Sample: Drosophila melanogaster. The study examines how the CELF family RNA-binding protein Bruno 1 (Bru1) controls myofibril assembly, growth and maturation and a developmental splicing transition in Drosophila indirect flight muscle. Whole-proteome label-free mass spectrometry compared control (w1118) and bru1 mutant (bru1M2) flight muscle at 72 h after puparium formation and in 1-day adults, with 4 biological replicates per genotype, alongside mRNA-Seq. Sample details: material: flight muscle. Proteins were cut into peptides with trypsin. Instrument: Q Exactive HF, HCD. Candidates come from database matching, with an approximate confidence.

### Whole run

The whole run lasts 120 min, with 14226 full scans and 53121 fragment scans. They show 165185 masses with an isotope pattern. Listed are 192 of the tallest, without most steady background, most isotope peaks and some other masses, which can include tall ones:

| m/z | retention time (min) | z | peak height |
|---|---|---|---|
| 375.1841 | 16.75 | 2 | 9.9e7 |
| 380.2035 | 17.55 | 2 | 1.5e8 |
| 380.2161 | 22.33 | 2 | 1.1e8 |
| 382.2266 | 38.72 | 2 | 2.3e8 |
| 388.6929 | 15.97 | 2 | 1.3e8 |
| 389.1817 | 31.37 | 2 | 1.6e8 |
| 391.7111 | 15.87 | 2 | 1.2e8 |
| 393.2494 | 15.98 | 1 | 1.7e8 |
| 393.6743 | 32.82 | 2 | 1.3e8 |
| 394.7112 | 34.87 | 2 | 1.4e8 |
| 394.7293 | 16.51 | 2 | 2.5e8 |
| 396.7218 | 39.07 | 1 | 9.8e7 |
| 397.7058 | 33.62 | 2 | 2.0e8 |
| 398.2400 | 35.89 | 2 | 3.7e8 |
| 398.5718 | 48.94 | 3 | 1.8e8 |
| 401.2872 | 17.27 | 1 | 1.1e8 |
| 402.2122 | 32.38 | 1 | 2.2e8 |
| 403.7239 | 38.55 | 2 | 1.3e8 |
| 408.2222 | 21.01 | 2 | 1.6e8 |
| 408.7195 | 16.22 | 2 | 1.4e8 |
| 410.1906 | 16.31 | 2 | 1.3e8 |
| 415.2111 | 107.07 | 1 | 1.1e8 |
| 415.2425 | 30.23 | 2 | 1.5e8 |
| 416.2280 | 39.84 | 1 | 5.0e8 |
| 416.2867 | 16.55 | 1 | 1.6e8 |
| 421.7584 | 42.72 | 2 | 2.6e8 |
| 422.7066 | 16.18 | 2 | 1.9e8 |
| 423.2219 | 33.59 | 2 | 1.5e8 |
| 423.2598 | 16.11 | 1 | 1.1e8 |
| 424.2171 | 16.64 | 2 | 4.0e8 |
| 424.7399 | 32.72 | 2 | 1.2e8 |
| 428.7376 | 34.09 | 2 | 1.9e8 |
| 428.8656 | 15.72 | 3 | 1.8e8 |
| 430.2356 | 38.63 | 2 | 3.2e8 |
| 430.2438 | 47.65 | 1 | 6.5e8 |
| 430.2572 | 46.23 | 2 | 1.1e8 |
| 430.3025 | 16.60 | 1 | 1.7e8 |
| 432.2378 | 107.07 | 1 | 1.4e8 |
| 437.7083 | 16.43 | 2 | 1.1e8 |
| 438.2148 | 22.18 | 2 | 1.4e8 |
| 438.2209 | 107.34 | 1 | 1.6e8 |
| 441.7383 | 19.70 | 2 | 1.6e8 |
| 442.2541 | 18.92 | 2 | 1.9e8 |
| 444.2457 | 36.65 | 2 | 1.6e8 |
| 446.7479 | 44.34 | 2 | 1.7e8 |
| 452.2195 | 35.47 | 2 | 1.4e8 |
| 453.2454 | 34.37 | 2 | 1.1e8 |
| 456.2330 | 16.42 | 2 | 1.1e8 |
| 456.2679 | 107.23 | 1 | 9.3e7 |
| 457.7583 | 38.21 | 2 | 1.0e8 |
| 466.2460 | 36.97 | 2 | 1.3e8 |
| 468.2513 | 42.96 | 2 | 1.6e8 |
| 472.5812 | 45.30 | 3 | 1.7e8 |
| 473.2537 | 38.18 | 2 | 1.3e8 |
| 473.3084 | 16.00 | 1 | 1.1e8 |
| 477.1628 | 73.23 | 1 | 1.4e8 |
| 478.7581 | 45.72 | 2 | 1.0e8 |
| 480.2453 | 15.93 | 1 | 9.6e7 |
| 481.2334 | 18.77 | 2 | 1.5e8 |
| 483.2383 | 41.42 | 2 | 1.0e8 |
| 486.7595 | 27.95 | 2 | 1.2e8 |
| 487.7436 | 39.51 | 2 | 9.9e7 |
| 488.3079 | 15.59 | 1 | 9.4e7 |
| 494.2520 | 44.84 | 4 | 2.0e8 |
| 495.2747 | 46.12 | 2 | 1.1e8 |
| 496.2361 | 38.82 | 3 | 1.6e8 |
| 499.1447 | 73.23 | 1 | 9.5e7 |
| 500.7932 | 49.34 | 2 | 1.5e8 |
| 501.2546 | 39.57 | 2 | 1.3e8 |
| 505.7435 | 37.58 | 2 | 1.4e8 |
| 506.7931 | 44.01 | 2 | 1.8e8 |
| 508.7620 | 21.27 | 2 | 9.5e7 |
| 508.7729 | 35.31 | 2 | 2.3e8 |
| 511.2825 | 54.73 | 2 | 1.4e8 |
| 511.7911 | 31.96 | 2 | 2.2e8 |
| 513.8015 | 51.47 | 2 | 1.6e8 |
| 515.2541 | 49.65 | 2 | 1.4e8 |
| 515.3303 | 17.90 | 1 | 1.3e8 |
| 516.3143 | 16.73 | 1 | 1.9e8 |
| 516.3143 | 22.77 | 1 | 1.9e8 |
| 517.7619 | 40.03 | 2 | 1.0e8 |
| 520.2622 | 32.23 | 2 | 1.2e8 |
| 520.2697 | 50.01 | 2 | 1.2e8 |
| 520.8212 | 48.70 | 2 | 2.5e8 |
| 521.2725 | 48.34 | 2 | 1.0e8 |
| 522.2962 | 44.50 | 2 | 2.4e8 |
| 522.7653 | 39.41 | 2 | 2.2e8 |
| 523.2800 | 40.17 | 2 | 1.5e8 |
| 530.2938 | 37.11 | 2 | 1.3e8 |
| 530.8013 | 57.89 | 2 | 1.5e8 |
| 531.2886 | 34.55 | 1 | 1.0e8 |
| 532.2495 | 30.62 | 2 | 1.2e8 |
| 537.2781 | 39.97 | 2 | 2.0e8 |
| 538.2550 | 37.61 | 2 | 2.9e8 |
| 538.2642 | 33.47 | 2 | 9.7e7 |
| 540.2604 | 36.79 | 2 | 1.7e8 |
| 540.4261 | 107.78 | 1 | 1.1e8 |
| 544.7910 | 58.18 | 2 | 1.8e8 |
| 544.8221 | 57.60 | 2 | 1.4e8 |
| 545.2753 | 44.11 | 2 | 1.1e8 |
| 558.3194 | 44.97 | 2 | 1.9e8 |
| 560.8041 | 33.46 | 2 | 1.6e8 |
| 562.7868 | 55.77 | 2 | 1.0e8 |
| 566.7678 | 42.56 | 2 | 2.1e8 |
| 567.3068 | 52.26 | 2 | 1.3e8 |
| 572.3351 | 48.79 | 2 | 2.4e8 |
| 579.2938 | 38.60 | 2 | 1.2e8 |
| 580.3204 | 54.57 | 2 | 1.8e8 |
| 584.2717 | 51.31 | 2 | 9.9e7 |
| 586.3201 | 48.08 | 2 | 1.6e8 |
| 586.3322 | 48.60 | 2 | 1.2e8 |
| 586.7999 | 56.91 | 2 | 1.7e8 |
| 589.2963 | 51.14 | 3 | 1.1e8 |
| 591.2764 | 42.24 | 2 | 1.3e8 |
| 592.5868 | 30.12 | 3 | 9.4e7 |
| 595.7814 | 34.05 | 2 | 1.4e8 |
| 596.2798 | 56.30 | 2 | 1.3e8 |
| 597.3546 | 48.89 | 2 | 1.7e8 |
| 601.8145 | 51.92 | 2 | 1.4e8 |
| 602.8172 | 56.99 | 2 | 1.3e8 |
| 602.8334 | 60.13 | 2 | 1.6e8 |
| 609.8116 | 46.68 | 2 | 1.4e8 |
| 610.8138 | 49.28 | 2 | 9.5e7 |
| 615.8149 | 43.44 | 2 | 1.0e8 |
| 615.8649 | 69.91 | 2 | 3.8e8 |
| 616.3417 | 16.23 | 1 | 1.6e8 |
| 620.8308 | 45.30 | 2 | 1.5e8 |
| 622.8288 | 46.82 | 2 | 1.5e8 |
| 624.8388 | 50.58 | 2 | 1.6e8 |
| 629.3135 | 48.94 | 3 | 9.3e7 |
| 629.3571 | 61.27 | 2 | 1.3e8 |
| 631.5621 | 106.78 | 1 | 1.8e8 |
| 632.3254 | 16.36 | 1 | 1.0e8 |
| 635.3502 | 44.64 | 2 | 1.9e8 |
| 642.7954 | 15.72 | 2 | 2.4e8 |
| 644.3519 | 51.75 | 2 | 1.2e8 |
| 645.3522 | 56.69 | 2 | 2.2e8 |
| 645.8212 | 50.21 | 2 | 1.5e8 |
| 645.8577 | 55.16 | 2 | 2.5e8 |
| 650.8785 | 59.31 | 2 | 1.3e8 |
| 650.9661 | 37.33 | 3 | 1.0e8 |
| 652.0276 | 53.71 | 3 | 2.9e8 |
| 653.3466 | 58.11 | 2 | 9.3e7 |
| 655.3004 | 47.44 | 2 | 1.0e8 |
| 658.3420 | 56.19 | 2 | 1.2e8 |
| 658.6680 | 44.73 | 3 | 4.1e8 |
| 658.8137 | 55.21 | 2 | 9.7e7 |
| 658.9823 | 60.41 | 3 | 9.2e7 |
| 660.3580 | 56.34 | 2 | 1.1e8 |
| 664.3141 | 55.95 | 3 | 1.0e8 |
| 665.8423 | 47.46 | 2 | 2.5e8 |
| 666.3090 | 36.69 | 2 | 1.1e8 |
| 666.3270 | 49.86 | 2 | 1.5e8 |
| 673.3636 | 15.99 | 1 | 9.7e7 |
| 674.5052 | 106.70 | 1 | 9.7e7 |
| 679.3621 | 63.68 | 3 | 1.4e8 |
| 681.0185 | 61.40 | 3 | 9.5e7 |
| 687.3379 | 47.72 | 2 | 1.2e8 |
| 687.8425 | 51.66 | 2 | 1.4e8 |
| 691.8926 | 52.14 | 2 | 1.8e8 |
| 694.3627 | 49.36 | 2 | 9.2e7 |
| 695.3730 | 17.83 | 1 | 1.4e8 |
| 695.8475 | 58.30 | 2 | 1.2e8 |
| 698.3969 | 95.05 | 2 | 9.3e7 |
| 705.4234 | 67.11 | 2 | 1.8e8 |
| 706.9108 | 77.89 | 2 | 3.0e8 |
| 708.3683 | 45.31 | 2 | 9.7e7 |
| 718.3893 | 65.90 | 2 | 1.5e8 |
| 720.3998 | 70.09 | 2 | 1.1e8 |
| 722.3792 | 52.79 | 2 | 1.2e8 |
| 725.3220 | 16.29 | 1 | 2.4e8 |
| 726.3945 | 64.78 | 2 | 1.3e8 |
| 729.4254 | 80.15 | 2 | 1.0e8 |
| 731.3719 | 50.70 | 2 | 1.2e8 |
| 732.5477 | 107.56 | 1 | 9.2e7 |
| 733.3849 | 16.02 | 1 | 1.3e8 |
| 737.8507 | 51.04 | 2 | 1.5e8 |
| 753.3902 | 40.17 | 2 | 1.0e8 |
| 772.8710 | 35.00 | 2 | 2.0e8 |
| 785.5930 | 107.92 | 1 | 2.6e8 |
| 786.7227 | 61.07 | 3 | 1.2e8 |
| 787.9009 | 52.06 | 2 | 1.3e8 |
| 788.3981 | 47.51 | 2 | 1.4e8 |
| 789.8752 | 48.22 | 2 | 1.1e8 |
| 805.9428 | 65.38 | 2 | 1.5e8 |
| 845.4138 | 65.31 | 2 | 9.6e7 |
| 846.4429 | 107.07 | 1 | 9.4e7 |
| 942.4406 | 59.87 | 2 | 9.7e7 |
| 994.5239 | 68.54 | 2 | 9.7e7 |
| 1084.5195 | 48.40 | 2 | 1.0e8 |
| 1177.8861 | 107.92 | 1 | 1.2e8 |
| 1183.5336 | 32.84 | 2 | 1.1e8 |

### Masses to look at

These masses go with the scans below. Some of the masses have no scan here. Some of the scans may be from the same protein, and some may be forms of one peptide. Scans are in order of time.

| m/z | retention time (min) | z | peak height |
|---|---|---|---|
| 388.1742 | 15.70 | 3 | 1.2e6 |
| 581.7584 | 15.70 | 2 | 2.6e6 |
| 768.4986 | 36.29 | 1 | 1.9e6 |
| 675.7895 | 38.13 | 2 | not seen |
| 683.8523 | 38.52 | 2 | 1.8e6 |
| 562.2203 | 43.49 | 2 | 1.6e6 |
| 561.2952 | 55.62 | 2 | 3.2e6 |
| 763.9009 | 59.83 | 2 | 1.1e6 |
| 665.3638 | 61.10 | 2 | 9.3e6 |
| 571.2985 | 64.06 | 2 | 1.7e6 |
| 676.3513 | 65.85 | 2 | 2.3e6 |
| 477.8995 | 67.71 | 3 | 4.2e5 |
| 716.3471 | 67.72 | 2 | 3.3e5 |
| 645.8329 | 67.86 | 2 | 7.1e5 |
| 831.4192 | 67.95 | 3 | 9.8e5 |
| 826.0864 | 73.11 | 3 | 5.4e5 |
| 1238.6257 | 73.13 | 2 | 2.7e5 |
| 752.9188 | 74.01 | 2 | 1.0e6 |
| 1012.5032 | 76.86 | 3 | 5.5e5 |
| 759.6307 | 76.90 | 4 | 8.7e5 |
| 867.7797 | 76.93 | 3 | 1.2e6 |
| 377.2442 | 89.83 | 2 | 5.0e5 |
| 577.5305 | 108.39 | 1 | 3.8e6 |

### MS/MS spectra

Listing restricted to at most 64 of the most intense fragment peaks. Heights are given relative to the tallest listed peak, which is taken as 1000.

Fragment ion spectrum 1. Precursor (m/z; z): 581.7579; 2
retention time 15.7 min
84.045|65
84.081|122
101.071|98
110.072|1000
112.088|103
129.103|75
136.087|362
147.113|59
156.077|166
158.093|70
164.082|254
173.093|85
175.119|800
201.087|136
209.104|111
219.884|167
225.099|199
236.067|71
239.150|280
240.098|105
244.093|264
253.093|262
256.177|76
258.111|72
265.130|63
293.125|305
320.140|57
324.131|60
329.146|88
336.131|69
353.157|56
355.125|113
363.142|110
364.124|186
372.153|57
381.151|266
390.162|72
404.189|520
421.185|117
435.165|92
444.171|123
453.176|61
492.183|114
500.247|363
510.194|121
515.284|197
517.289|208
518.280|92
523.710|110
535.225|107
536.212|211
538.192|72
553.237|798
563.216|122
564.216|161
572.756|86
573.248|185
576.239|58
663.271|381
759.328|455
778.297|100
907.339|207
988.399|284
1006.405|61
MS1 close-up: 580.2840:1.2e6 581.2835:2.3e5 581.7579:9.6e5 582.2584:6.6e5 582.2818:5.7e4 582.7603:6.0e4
Peptide: VREDSGDNDR (confidence 0.99)
From: LD40489p (SF2, Q9V3W7)
Peak labels:
  84.045 imm E-18
  112.088 imm R-17
  158.093 y1-17
  175.119 y1
  239.150 b2-17
  256.177 b2
  404.189 y3
  500.247 b4
  523.710 y9-17^2
  572.756 p-18^2
  573.248 p-17^2
  576.239 y5
  663.271 y6
  759.328 b7
  778.297 y7
  907.339 y8
  988.399 b9

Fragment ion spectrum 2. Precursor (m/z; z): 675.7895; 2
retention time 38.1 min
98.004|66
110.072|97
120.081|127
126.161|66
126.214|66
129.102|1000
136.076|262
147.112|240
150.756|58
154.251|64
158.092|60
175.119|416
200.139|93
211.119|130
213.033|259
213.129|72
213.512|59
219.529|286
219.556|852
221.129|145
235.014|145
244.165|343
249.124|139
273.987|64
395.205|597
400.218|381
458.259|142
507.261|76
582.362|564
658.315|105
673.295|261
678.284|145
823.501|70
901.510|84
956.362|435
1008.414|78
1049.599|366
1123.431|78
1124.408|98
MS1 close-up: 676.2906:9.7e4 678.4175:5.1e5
Peptide: ARDGYDYDGYR (confidence 0.99)
From: LD40489p (SF2, Q9V3W7)
Peak labels:
  136.076 imm Y
  158.092 y1-17
  175.119 y1
  211.119 b2-17
  395.205 y3
  673.295 y5
  678.284 b6
  956.362 b8
  1008.414 y8
  1123.431 y9

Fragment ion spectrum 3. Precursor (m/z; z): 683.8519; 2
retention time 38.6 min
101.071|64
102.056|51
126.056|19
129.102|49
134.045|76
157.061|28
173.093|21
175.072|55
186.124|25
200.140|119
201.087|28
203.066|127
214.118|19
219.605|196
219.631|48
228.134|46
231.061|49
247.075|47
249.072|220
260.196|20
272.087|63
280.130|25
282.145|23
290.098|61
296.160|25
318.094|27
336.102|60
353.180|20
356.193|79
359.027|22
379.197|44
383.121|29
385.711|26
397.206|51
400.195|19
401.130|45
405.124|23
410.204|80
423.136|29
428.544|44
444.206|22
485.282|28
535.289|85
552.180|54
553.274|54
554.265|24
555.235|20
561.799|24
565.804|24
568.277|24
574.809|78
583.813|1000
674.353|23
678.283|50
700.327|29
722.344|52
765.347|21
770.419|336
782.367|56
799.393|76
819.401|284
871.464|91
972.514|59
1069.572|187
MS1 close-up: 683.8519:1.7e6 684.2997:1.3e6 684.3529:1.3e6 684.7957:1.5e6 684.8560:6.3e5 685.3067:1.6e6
Peptide: EAPPTTPTSPVNR (confidence 0.99)
From: Large ribosomal subunit protein bL19m (mRpL19, Q9VHN6)
Peak labels:
  102.056 a1
  173.093 a2
  186.124 int(VN-28)
  201.087 b2
  214.118 int(VN)
  280.130 b3-18
  296.160 int(PPT)
  385.711 y7^2
  397.206 int(PPTT)
  485.282 y4
  535.289 y10^2
  574.809 y11-18^2
  583.813 y11^2
  770.419 y7
  871.464 y8
  972.514 y9
  1069.572 y10

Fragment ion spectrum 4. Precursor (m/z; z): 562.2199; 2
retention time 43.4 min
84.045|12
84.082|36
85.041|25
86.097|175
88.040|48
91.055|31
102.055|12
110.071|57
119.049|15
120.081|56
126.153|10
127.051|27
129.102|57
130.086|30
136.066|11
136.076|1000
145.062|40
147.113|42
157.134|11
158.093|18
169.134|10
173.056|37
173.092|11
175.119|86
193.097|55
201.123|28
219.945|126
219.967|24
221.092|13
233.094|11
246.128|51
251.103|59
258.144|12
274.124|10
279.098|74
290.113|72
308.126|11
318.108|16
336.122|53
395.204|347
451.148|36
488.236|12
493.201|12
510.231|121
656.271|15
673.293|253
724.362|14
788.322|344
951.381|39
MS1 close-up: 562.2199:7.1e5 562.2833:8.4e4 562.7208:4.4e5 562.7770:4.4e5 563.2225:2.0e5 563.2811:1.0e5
Against scan 2, the neutral mass is about 227.14 Da lighter. The peaks in common include scan 2's y1, y3 and y5. Moved by the same mass: scan 2's b6 to 451.148 (b4 here).
Peptide: DGYDYDGYR (confidence 0.99)
From: LD40489p (SF2, Q9V3W7)
Peak labels:
  88.040 a1
  136.076 imm Y
  145.062 a2
  158.093 y1-17
  173.056 b2
  175.119 y1
  193.097 int(GY-28)
  221.092 int(GY)
  251.103 int(YD-28)
  279.098 int(YD)
  308.126 a3
  318.108 b3-18
  336.122 b3
  395.204 y3
  451.148 b4
  493.201 y4-17
  510.231 y4
  656.271 y5-17
  673.293 y5
  788.322 y6
  951.381 y7

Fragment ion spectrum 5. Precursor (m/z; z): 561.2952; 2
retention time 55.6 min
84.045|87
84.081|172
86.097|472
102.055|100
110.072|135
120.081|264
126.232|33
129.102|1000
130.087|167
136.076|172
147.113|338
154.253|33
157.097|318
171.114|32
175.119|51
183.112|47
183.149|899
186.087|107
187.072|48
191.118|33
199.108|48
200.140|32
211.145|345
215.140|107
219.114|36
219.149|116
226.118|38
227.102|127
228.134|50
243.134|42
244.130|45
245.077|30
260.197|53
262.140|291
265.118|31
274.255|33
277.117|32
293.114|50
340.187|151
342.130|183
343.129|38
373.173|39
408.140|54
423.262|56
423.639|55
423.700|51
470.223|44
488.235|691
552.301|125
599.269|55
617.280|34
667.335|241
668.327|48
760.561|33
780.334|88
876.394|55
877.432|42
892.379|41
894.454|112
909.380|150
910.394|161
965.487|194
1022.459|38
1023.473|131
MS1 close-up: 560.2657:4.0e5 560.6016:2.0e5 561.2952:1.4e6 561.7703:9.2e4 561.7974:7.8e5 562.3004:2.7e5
Peptide: GVANIDEYLK (confidence 0.99)
From: Large ribosomal subunit protein bL19m (mRpL19, Q9VHN6)
Peak labels:
  84.045 imm E-18
  84.081 imm K-17
  86.097 imm L/I
  102.055 imm E
  129.102 a2
  130.087 y1-17
  136.076 imm Y
  147.113 y1
  157.097 b2
  200.140 a3
  228.134 b3
  260.197 y2
  408.140 int(DEY)
  423.262 y3
  552.301 y4
  667.335 y5
  877.432 y7-17
  894.454 y7
  965.487 y8

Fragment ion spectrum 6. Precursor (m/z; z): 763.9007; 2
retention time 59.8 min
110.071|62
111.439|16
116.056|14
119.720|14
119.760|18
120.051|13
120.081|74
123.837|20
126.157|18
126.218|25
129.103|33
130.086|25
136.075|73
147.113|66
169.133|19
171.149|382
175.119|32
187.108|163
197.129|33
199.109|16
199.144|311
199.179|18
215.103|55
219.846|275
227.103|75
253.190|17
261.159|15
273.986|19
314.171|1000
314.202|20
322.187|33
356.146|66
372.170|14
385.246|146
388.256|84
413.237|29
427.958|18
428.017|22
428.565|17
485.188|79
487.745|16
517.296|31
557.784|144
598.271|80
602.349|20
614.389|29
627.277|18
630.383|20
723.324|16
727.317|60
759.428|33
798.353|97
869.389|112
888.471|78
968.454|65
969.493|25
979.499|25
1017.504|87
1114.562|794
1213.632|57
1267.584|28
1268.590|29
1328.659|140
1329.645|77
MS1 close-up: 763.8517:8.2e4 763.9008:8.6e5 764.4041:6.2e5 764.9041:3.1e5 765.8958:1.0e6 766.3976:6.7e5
Peptide: VVDVPEEEIEAAVK (confidence 0.99)
From: Lethal (1) G0289, isoform D (l(1)G0289, A0ACD4DAV1)
Peak labels:
  129.103 y1-18
  130.086 y1-17
  147.113 y1
  169.133 int(VP-28)
  171.149 a2
  187.108 int(VD-28)
  197.129 int(VP)
  199.109 int(PE-28)
  199.144 b2
  215.103 int(VD)
  227.103 int(PE)
  314.171 b3
  356.146 int(PEE)
  385.246 a4
  388.256 y4
  413.237 b4
  485.188 int(PEEE)
  517.296 y5
  557.784 y10^2
  598.271 int(PEEEI)
  630.383 y6
  727.317 int(PEEEIE)
  759.428 y7
  888.471 y8
  1017.504 y9
  1114.562 y10
  1213.632 y11
  1328.659 y12

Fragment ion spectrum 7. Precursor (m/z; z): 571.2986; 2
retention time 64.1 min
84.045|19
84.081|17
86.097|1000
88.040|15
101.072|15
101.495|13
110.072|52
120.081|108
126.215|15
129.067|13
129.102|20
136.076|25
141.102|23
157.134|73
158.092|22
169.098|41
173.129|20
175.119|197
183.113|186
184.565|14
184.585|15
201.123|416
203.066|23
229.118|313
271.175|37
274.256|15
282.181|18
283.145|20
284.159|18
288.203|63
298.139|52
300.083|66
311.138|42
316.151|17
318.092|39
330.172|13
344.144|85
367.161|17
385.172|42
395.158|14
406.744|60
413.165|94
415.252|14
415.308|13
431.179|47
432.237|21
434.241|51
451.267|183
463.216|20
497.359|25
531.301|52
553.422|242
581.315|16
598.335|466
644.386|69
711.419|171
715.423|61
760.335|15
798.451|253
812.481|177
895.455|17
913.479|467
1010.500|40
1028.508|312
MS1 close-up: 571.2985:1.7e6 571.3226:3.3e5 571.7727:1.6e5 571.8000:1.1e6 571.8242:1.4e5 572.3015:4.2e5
Peptide: LDDSLFYLR (confidence 0.99)
From: Large ribosomal subunit protein bL19m (mRpL19, Q9VHN6)
Peak labels:
  86.097 imm L/I
  88.040 imm D
  120.081 imm F
  136.076 imm Y
  158.092 y1-17
  175.119 y1
  201.123 a2
  203.066 int(DS)
  229.118 b2
  271.175 y2-17
  283.145 int(FY-28)
  288.203 y2
  300.083 int(DDS-18)
  311.138 int(FY)
  316.151 a3
  318.092 int(DDS)
  344.144 b3
  413.165 b4-18
  431.179 b4
  434.241 y3-17
  451.267 y3
  463.216 int(DSLF)
  598.335 y4
  711.419 y5
  798.451 y6
  913.479 y7
  1010.500 y8-18
  1028.508 y8

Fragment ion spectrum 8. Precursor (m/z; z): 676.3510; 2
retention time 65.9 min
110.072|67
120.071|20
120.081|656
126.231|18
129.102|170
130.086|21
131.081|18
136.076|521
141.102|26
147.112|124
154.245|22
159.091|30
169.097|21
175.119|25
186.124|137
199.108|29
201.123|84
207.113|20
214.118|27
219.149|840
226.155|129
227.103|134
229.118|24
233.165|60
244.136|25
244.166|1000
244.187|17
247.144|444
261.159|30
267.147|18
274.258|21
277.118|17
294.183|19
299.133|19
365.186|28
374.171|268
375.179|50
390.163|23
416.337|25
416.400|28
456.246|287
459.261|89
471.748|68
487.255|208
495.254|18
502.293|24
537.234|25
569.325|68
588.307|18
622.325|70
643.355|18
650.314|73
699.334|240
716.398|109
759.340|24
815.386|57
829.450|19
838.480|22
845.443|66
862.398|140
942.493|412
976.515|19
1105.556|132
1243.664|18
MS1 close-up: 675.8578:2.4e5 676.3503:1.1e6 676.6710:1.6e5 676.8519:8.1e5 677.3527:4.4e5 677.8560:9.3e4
Peptide: FVYPEFLPDPK (confidence 0.99)
From: Large ribosomal subunit protein bL19m (mRpL19, Q9VHN6)
Peak labels:
  120.081 imm F
  129.102 y1-18
  130.086 y1-17
  136.076 imm Y
  147.112 y1
  199.108 int(PE-28)
  219.149 a2
  226.155 y2-18
  227.103 int(PE)
  233.165 int(FL-28)
  244.166 y2
  247.144 b2
  261.159 int(FL)
  277.118 int(EF)
  374.171 int(PEF)
  456.246 y4
  471.748 y8^2
  487.255 int(PEFL)
  537.234 int(YPEF)
  569.325 y5
  699.334 int(PEFLPD)
  716.398 y6
  845.443 y7
  942.493 y8
  1105.556 y9

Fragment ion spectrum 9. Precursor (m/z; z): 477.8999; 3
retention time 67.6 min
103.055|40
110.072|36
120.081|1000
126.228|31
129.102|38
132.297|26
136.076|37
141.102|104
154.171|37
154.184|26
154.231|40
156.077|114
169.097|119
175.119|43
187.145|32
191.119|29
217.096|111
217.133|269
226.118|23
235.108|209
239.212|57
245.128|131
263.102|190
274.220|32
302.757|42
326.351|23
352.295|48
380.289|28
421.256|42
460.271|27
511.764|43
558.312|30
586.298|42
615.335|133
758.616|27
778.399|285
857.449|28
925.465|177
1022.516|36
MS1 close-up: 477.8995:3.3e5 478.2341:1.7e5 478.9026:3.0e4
Peptide: FDFPFYGHFVR (confidence 0.99)
From: Lethal (1) G0289, isoform D (l(1)G0289, A0ACD4DAV1)
Peak labels:
  110.072 imm H
  120.081 imm F
  136.076 imm Y
  175.119 y1
  217.133 int(FP-28)
  235.108 a2
  245.128 int(FP)
  263.102 b2
  421.256 y3
  511.764 y8^2
  558.312 y4
  615.335 y5
  778.399 y6
  925.465 y7
  1022.516 y8

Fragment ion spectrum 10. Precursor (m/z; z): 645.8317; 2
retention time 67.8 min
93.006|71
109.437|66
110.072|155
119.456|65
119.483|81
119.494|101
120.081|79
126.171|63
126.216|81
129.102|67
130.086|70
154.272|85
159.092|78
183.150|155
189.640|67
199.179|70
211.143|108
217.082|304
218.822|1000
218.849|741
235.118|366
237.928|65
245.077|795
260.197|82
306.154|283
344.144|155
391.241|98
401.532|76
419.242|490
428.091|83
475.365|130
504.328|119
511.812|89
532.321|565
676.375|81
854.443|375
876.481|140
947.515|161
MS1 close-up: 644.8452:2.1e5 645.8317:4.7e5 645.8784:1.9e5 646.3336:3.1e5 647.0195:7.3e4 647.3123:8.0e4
Peptide: DEVASLWTELK (confidence 0.99)
From: Lethal (1) G0289, isoform D (l(1)G0289, A0ACD4DAV1)
Peak labels:
  129.102 y1-18
  130.086 y1-17
  159.092 imm W
  217.082 a2
  245.077 b2
  260.197 y2
  344.144 b3
  676.375 y5
  876.481 y7
  947.515 y8

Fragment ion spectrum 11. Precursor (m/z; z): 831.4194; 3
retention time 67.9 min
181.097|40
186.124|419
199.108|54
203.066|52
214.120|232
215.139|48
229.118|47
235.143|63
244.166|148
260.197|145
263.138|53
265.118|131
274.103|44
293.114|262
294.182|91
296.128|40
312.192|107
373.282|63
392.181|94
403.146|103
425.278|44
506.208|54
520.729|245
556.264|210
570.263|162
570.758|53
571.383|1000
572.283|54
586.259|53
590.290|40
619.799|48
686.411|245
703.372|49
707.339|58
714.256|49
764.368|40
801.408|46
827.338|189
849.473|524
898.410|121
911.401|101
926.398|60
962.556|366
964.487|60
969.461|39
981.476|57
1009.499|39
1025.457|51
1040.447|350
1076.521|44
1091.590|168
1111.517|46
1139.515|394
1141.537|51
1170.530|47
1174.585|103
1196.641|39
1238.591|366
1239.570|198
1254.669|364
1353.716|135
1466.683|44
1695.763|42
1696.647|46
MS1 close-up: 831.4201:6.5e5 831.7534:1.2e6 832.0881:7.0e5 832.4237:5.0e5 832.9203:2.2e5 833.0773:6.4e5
Peptide: NVIDHQGM[Oxidation]EVVYELYDPTILK (confidence 0.99)
From: Large ribosomal subunit protein bL19m (mRpL19, Q9VHN6)
Peak labels:
  181.097 int(PT-18)
  186.124 a2
  199.108 int(PT)
  214.120 b2
  215.139 int(TI)
  229.118 int(ID)
  235.143 int(VY-28)
  260.197 y2
  263.138 int(VY)
  265.118 int(YE-28)
  293.114 int(YE)
  294.182 int(PTI-18)
  312.192 int(PTI)
  373.282 y3
  392.181 int(VYE)
  425.278 int(PTIL)
  520.729 b9^2
  570.263 b10^2
  571.383 y5
  619.799 b11^2
  686.411 y6
  707.339 b6
  764.368 b7
  849.473 y7
  911.401 b8
  962.556 y8
  1040.447 b9
  1091.590 y9
  1111.517 a10
  1139.515 b10
  1174.585 b11-64
  1238.591 b11
  1254.669 y10
  1353.716 y11

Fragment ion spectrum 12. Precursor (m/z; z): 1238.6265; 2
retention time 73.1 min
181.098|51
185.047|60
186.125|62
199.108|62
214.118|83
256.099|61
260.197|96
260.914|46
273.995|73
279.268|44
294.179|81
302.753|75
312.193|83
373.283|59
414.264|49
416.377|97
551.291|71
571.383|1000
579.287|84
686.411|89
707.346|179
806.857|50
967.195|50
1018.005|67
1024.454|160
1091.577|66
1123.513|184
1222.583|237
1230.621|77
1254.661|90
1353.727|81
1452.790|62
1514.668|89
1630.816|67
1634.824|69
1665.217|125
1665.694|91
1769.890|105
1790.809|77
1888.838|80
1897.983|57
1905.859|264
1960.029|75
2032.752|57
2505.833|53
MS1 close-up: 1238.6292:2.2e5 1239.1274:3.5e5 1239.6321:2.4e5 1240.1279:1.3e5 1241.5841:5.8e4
Compared with scan 11, the neutral mass is about 16.00 Da lighter. The peaks in common include scan 11's b6, y2, y3, y5, y6, y9, y10 and y11. Moved by the same mass: that scan's b9 to 1024.454, b10 to 1123.513, b11 to 1222.583.
Peptide: NVIDHQGMEVVYELYDPTILK (confidence 0.99)
From: Large ribosomal subunit protein bL19m (mRpL19, Q9VHN6)
Peak labels:
  181.098 int(PT-18)
  186.125 a2
  199.108 int(PT)
  214.118 b2
  260.197 y2
  294.179 int(PTI-18)
  312.193 int(PTI)
  373.283 y3
  551.291 a5
  571.383 y5
  579.287 b5
  686.411 y6
  707.346 b6
  1018.005 y17^2
  1024.454 b9
  1091.577 y9
  1123.513 b10
  1222.583 b11
  1254.661 y10
  1353.727 y11
  1452.790 y12
  1514.668 b13
  1769.890 y15
  1790.809 b15
  1888.838 b16-17
  1897.983 y16
  1905.859 b16

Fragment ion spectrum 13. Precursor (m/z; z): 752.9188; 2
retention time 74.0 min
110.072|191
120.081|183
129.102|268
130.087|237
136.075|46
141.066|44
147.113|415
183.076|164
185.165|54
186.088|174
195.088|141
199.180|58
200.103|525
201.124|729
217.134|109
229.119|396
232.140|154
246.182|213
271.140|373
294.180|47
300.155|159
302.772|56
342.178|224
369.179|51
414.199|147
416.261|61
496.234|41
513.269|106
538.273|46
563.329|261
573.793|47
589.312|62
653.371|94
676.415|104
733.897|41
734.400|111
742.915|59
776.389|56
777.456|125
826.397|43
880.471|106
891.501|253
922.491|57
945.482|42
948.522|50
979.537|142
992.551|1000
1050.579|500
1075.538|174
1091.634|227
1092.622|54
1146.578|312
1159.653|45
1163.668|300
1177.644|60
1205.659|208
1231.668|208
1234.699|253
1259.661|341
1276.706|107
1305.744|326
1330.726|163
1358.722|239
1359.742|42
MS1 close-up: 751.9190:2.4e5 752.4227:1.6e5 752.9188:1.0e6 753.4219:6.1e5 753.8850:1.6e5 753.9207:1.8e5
Peptide: no confident match

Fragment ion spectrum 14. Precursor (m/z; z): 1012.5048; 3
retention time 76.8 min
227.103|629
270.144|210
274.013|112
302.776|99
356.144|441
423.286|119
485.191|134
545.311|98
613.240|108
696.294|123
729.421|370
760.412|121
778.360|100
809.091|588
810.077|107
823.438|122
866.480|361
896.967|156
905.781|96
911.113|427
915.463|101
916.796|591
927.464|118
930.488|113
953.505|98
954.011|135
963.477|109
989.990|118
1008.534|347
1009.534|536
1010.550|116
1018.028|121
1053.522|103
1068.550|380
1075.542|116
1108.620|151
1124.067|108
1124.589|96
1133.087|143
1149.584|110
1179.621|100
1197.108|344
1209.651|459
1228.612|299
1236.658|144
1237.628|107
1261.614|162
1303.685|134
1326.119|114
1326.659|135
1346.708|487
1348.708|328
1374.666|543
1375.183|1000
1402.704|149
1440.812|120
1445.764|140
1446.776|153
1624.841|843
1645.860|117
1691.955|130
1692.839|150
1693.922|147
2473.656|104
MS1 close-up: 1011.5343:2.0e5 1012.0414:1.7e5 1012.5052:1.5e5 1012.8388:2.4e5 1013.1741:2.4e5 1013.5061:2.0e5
Peptide: SSIPEEEQTEIFAEVHTELHALELQR (confidence 0.99)
From: Large ribosomal subunit protein bL19m (mRpL19, Q9VHN6)
Peak labels:
  270.144 b3-18
  356.144 int(PEE)
  613.240 int(PEEEQ)
  729.421 y6
  823.438 y14^2
  866.480 y7
  896.967 y15^2
  953.505 y16^2
  954.011 y16^2 13C
  1018.028 y17^2
  1068.550 y18^2
  1124.067 y19-17^2
  1197.108 y20^2
  1209.651 y10
  1261.614 y21^2
  1346.708 y11
  1374.666 y23^2
  1445.764 y12
  1446.776 y12 13C
  1645.860 y14

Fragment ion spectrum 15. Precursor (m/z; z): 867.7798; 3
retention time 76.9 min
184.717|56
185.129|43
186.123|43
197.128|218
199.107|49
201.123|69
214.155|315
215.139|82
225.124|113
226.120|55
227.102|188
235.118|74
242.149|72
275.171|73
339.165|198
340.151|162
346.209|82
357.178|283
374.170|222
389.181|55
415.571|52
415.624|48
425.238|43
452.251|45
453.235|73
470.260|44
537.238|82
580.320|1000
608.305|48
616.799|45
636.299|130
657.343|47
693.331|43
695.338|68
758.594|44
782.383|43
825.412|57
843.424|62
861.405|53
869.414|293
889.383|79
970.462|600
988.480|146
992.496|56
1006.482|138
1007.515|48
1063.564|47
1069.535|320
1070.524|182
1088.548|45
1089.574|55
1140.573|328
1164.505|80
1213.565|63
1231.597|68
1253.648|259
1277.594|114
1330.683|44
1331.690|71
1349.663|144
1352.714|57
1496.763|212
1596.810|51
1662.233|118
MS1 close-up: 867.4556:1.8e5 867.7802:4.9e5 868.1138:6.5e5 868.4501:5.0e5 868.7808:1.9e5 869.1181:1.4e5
Peptide: QIDLPEFYVGSVLAVTSSDPHAAGK (confidence 0.99)
From: Large ribosomal subunit protein bL19m (mRpL19, Q9VHN6)
Peak labels:
  185.129 int(LA)
  186.123 y2-18
  199.107 int(PE-28)
  201.123 int(VT)
  214.155 a2
  225.124 b2-17
  227.102 int(PE)
  235.118 int(PH)
  242.149 b2
  275.171 y3
  339.165 b3-18
  340.151 b3-17
  346.209 y4
  357.178 b3
  374.170 int(PEF)
  452.251 b4-18
  453.235 b4-17
  470.260 b4
  537.238 int(PEFY)
  580.320 y6
  636.299 int(PEFYV)
  695.338 y7
  782.383 y8
  825.412 b7-18
  843.424 b7
  869.414 y9
  970.462 y10
  988.480 b8-18
  1006.482 b8
  1069.535 y11
  1088.548 b9-17
  1140.573 y12
  1231.597 b11-18
  1253.648 y13
  1330.683 b12-18
  1331.690 b12-18 13C
  1352.714 y14
  1496.763 y16

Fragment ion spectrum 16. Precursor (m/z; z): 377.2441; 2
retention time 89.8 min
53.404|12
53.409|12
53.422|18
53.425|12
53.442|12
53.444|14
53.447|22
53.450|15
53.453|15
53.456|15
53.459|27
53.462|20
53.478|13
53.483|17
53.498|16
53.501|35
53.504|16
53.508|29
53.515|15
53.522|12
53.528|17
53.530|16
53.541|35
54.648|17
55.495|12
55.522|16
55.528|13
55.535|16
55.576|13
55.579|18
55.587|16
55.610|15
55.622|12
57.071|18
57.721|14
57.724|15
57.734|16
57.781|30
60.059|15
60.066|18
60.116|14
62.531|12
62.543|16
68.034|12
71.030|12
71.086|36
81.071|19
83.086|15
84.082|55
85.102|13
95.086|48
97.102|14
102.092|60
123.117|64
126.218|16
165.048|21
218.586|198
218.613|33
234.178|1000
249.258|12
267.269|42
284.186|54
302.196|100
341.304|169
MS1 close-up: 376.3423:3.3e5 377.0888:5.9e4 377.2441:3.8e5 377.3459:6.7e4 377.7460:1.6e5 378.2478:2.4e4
Peptide: none found

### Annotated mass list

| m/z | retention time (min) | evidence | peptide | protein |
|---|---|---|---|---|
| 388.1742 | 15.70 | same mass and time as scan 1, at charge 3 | VREDSGDNDR | SF2 |
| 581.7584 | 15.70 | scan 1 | VREDSGDNDR | SF2 |
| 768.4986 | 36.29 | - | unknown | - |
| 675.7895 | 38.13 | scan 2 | ARDGYDYDGYR | SF2 |
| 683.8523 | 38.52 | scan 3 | EAPPTTPTSPVNR | mRpL19 |
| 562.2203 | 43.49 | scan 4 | DGYDYDGYR | SF2 |
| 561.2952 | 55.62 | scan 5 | GVANIDEYLK | mRpL19 |
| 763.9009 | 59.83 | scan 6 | VVDVPEEEIEAAVK | Lethal (1) G0289, isoform D (A0ACD4DAV1) |
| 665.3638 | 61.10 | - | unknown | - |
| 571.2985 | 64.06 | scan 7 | LDDSLFYLR | mRpL19 |
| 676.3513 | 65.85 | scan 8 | FVYPEFLPDPK | mRpL19 |
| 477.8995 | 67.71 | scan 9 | FDFPFYGHFVR | Lethal (1) G0289, isoform D (A0ACD4DAV1) |
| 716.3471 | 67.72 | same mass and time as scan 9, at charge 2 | FDFPFYGHFVR | Lethal (1) G0289, isoform D (A0ACD4DAV1) |
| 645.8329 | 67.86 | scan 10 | DEVASLWTELK | Lethal (1) G0289, isoform D (A0ACD4DAV1) |
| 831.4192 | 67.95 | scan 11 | NVIDHQGM[Oxidation]EVVYELYDPTILK | mRpL19 |
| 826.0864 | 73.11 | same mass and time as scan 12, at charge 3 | NVIDHQGMEVVYELYDPTILK | mRpL19 |
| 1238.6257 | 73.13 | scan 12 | NVIDHQGMEVVYELYDPTILK | mRpL19 |
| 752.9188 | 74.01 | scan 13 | unknown | - |
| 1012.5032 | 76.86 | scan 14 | SSIPEEEQTEIFAEVHTELHALELQR | mRpL19 |
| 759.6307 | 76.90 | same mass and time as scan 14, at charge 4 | SSIPEEEQTEIFAEVHTELHALELQR | mRpL19 |
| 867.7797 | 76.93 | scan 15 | QIDLPEFYVGSVLAVTSSDPHAAGK | mRpL19 |
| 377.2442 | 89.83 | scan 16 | unknown | - |
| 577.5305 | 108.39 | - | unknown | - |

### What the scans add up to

- Scans 1, 2 and 4: 3 peptides of LD40489p (SF2, Q9V3W7). These scans cover residues 63-73 and 186-195 of its 255 residues.
- Scans 3, 5, 7, 8, 11, 12, 14 and 15: 7 peptides of Large ribosomal subunit protein bL19m (mRpL19, Q9VHN6). These scans cover residues 42-54, 64-74, 96-120, 144-164, 174-182, 231-240 and 265-290 of its 306 residues.
- Scans 6, 9 and 10: 3 peptides of Lethal (1) G0289, isoform D (l(1)G0289, A0ACD4DAV1). These scans cover residues 192-205, 228-238 and 260-270 of its 628 residues.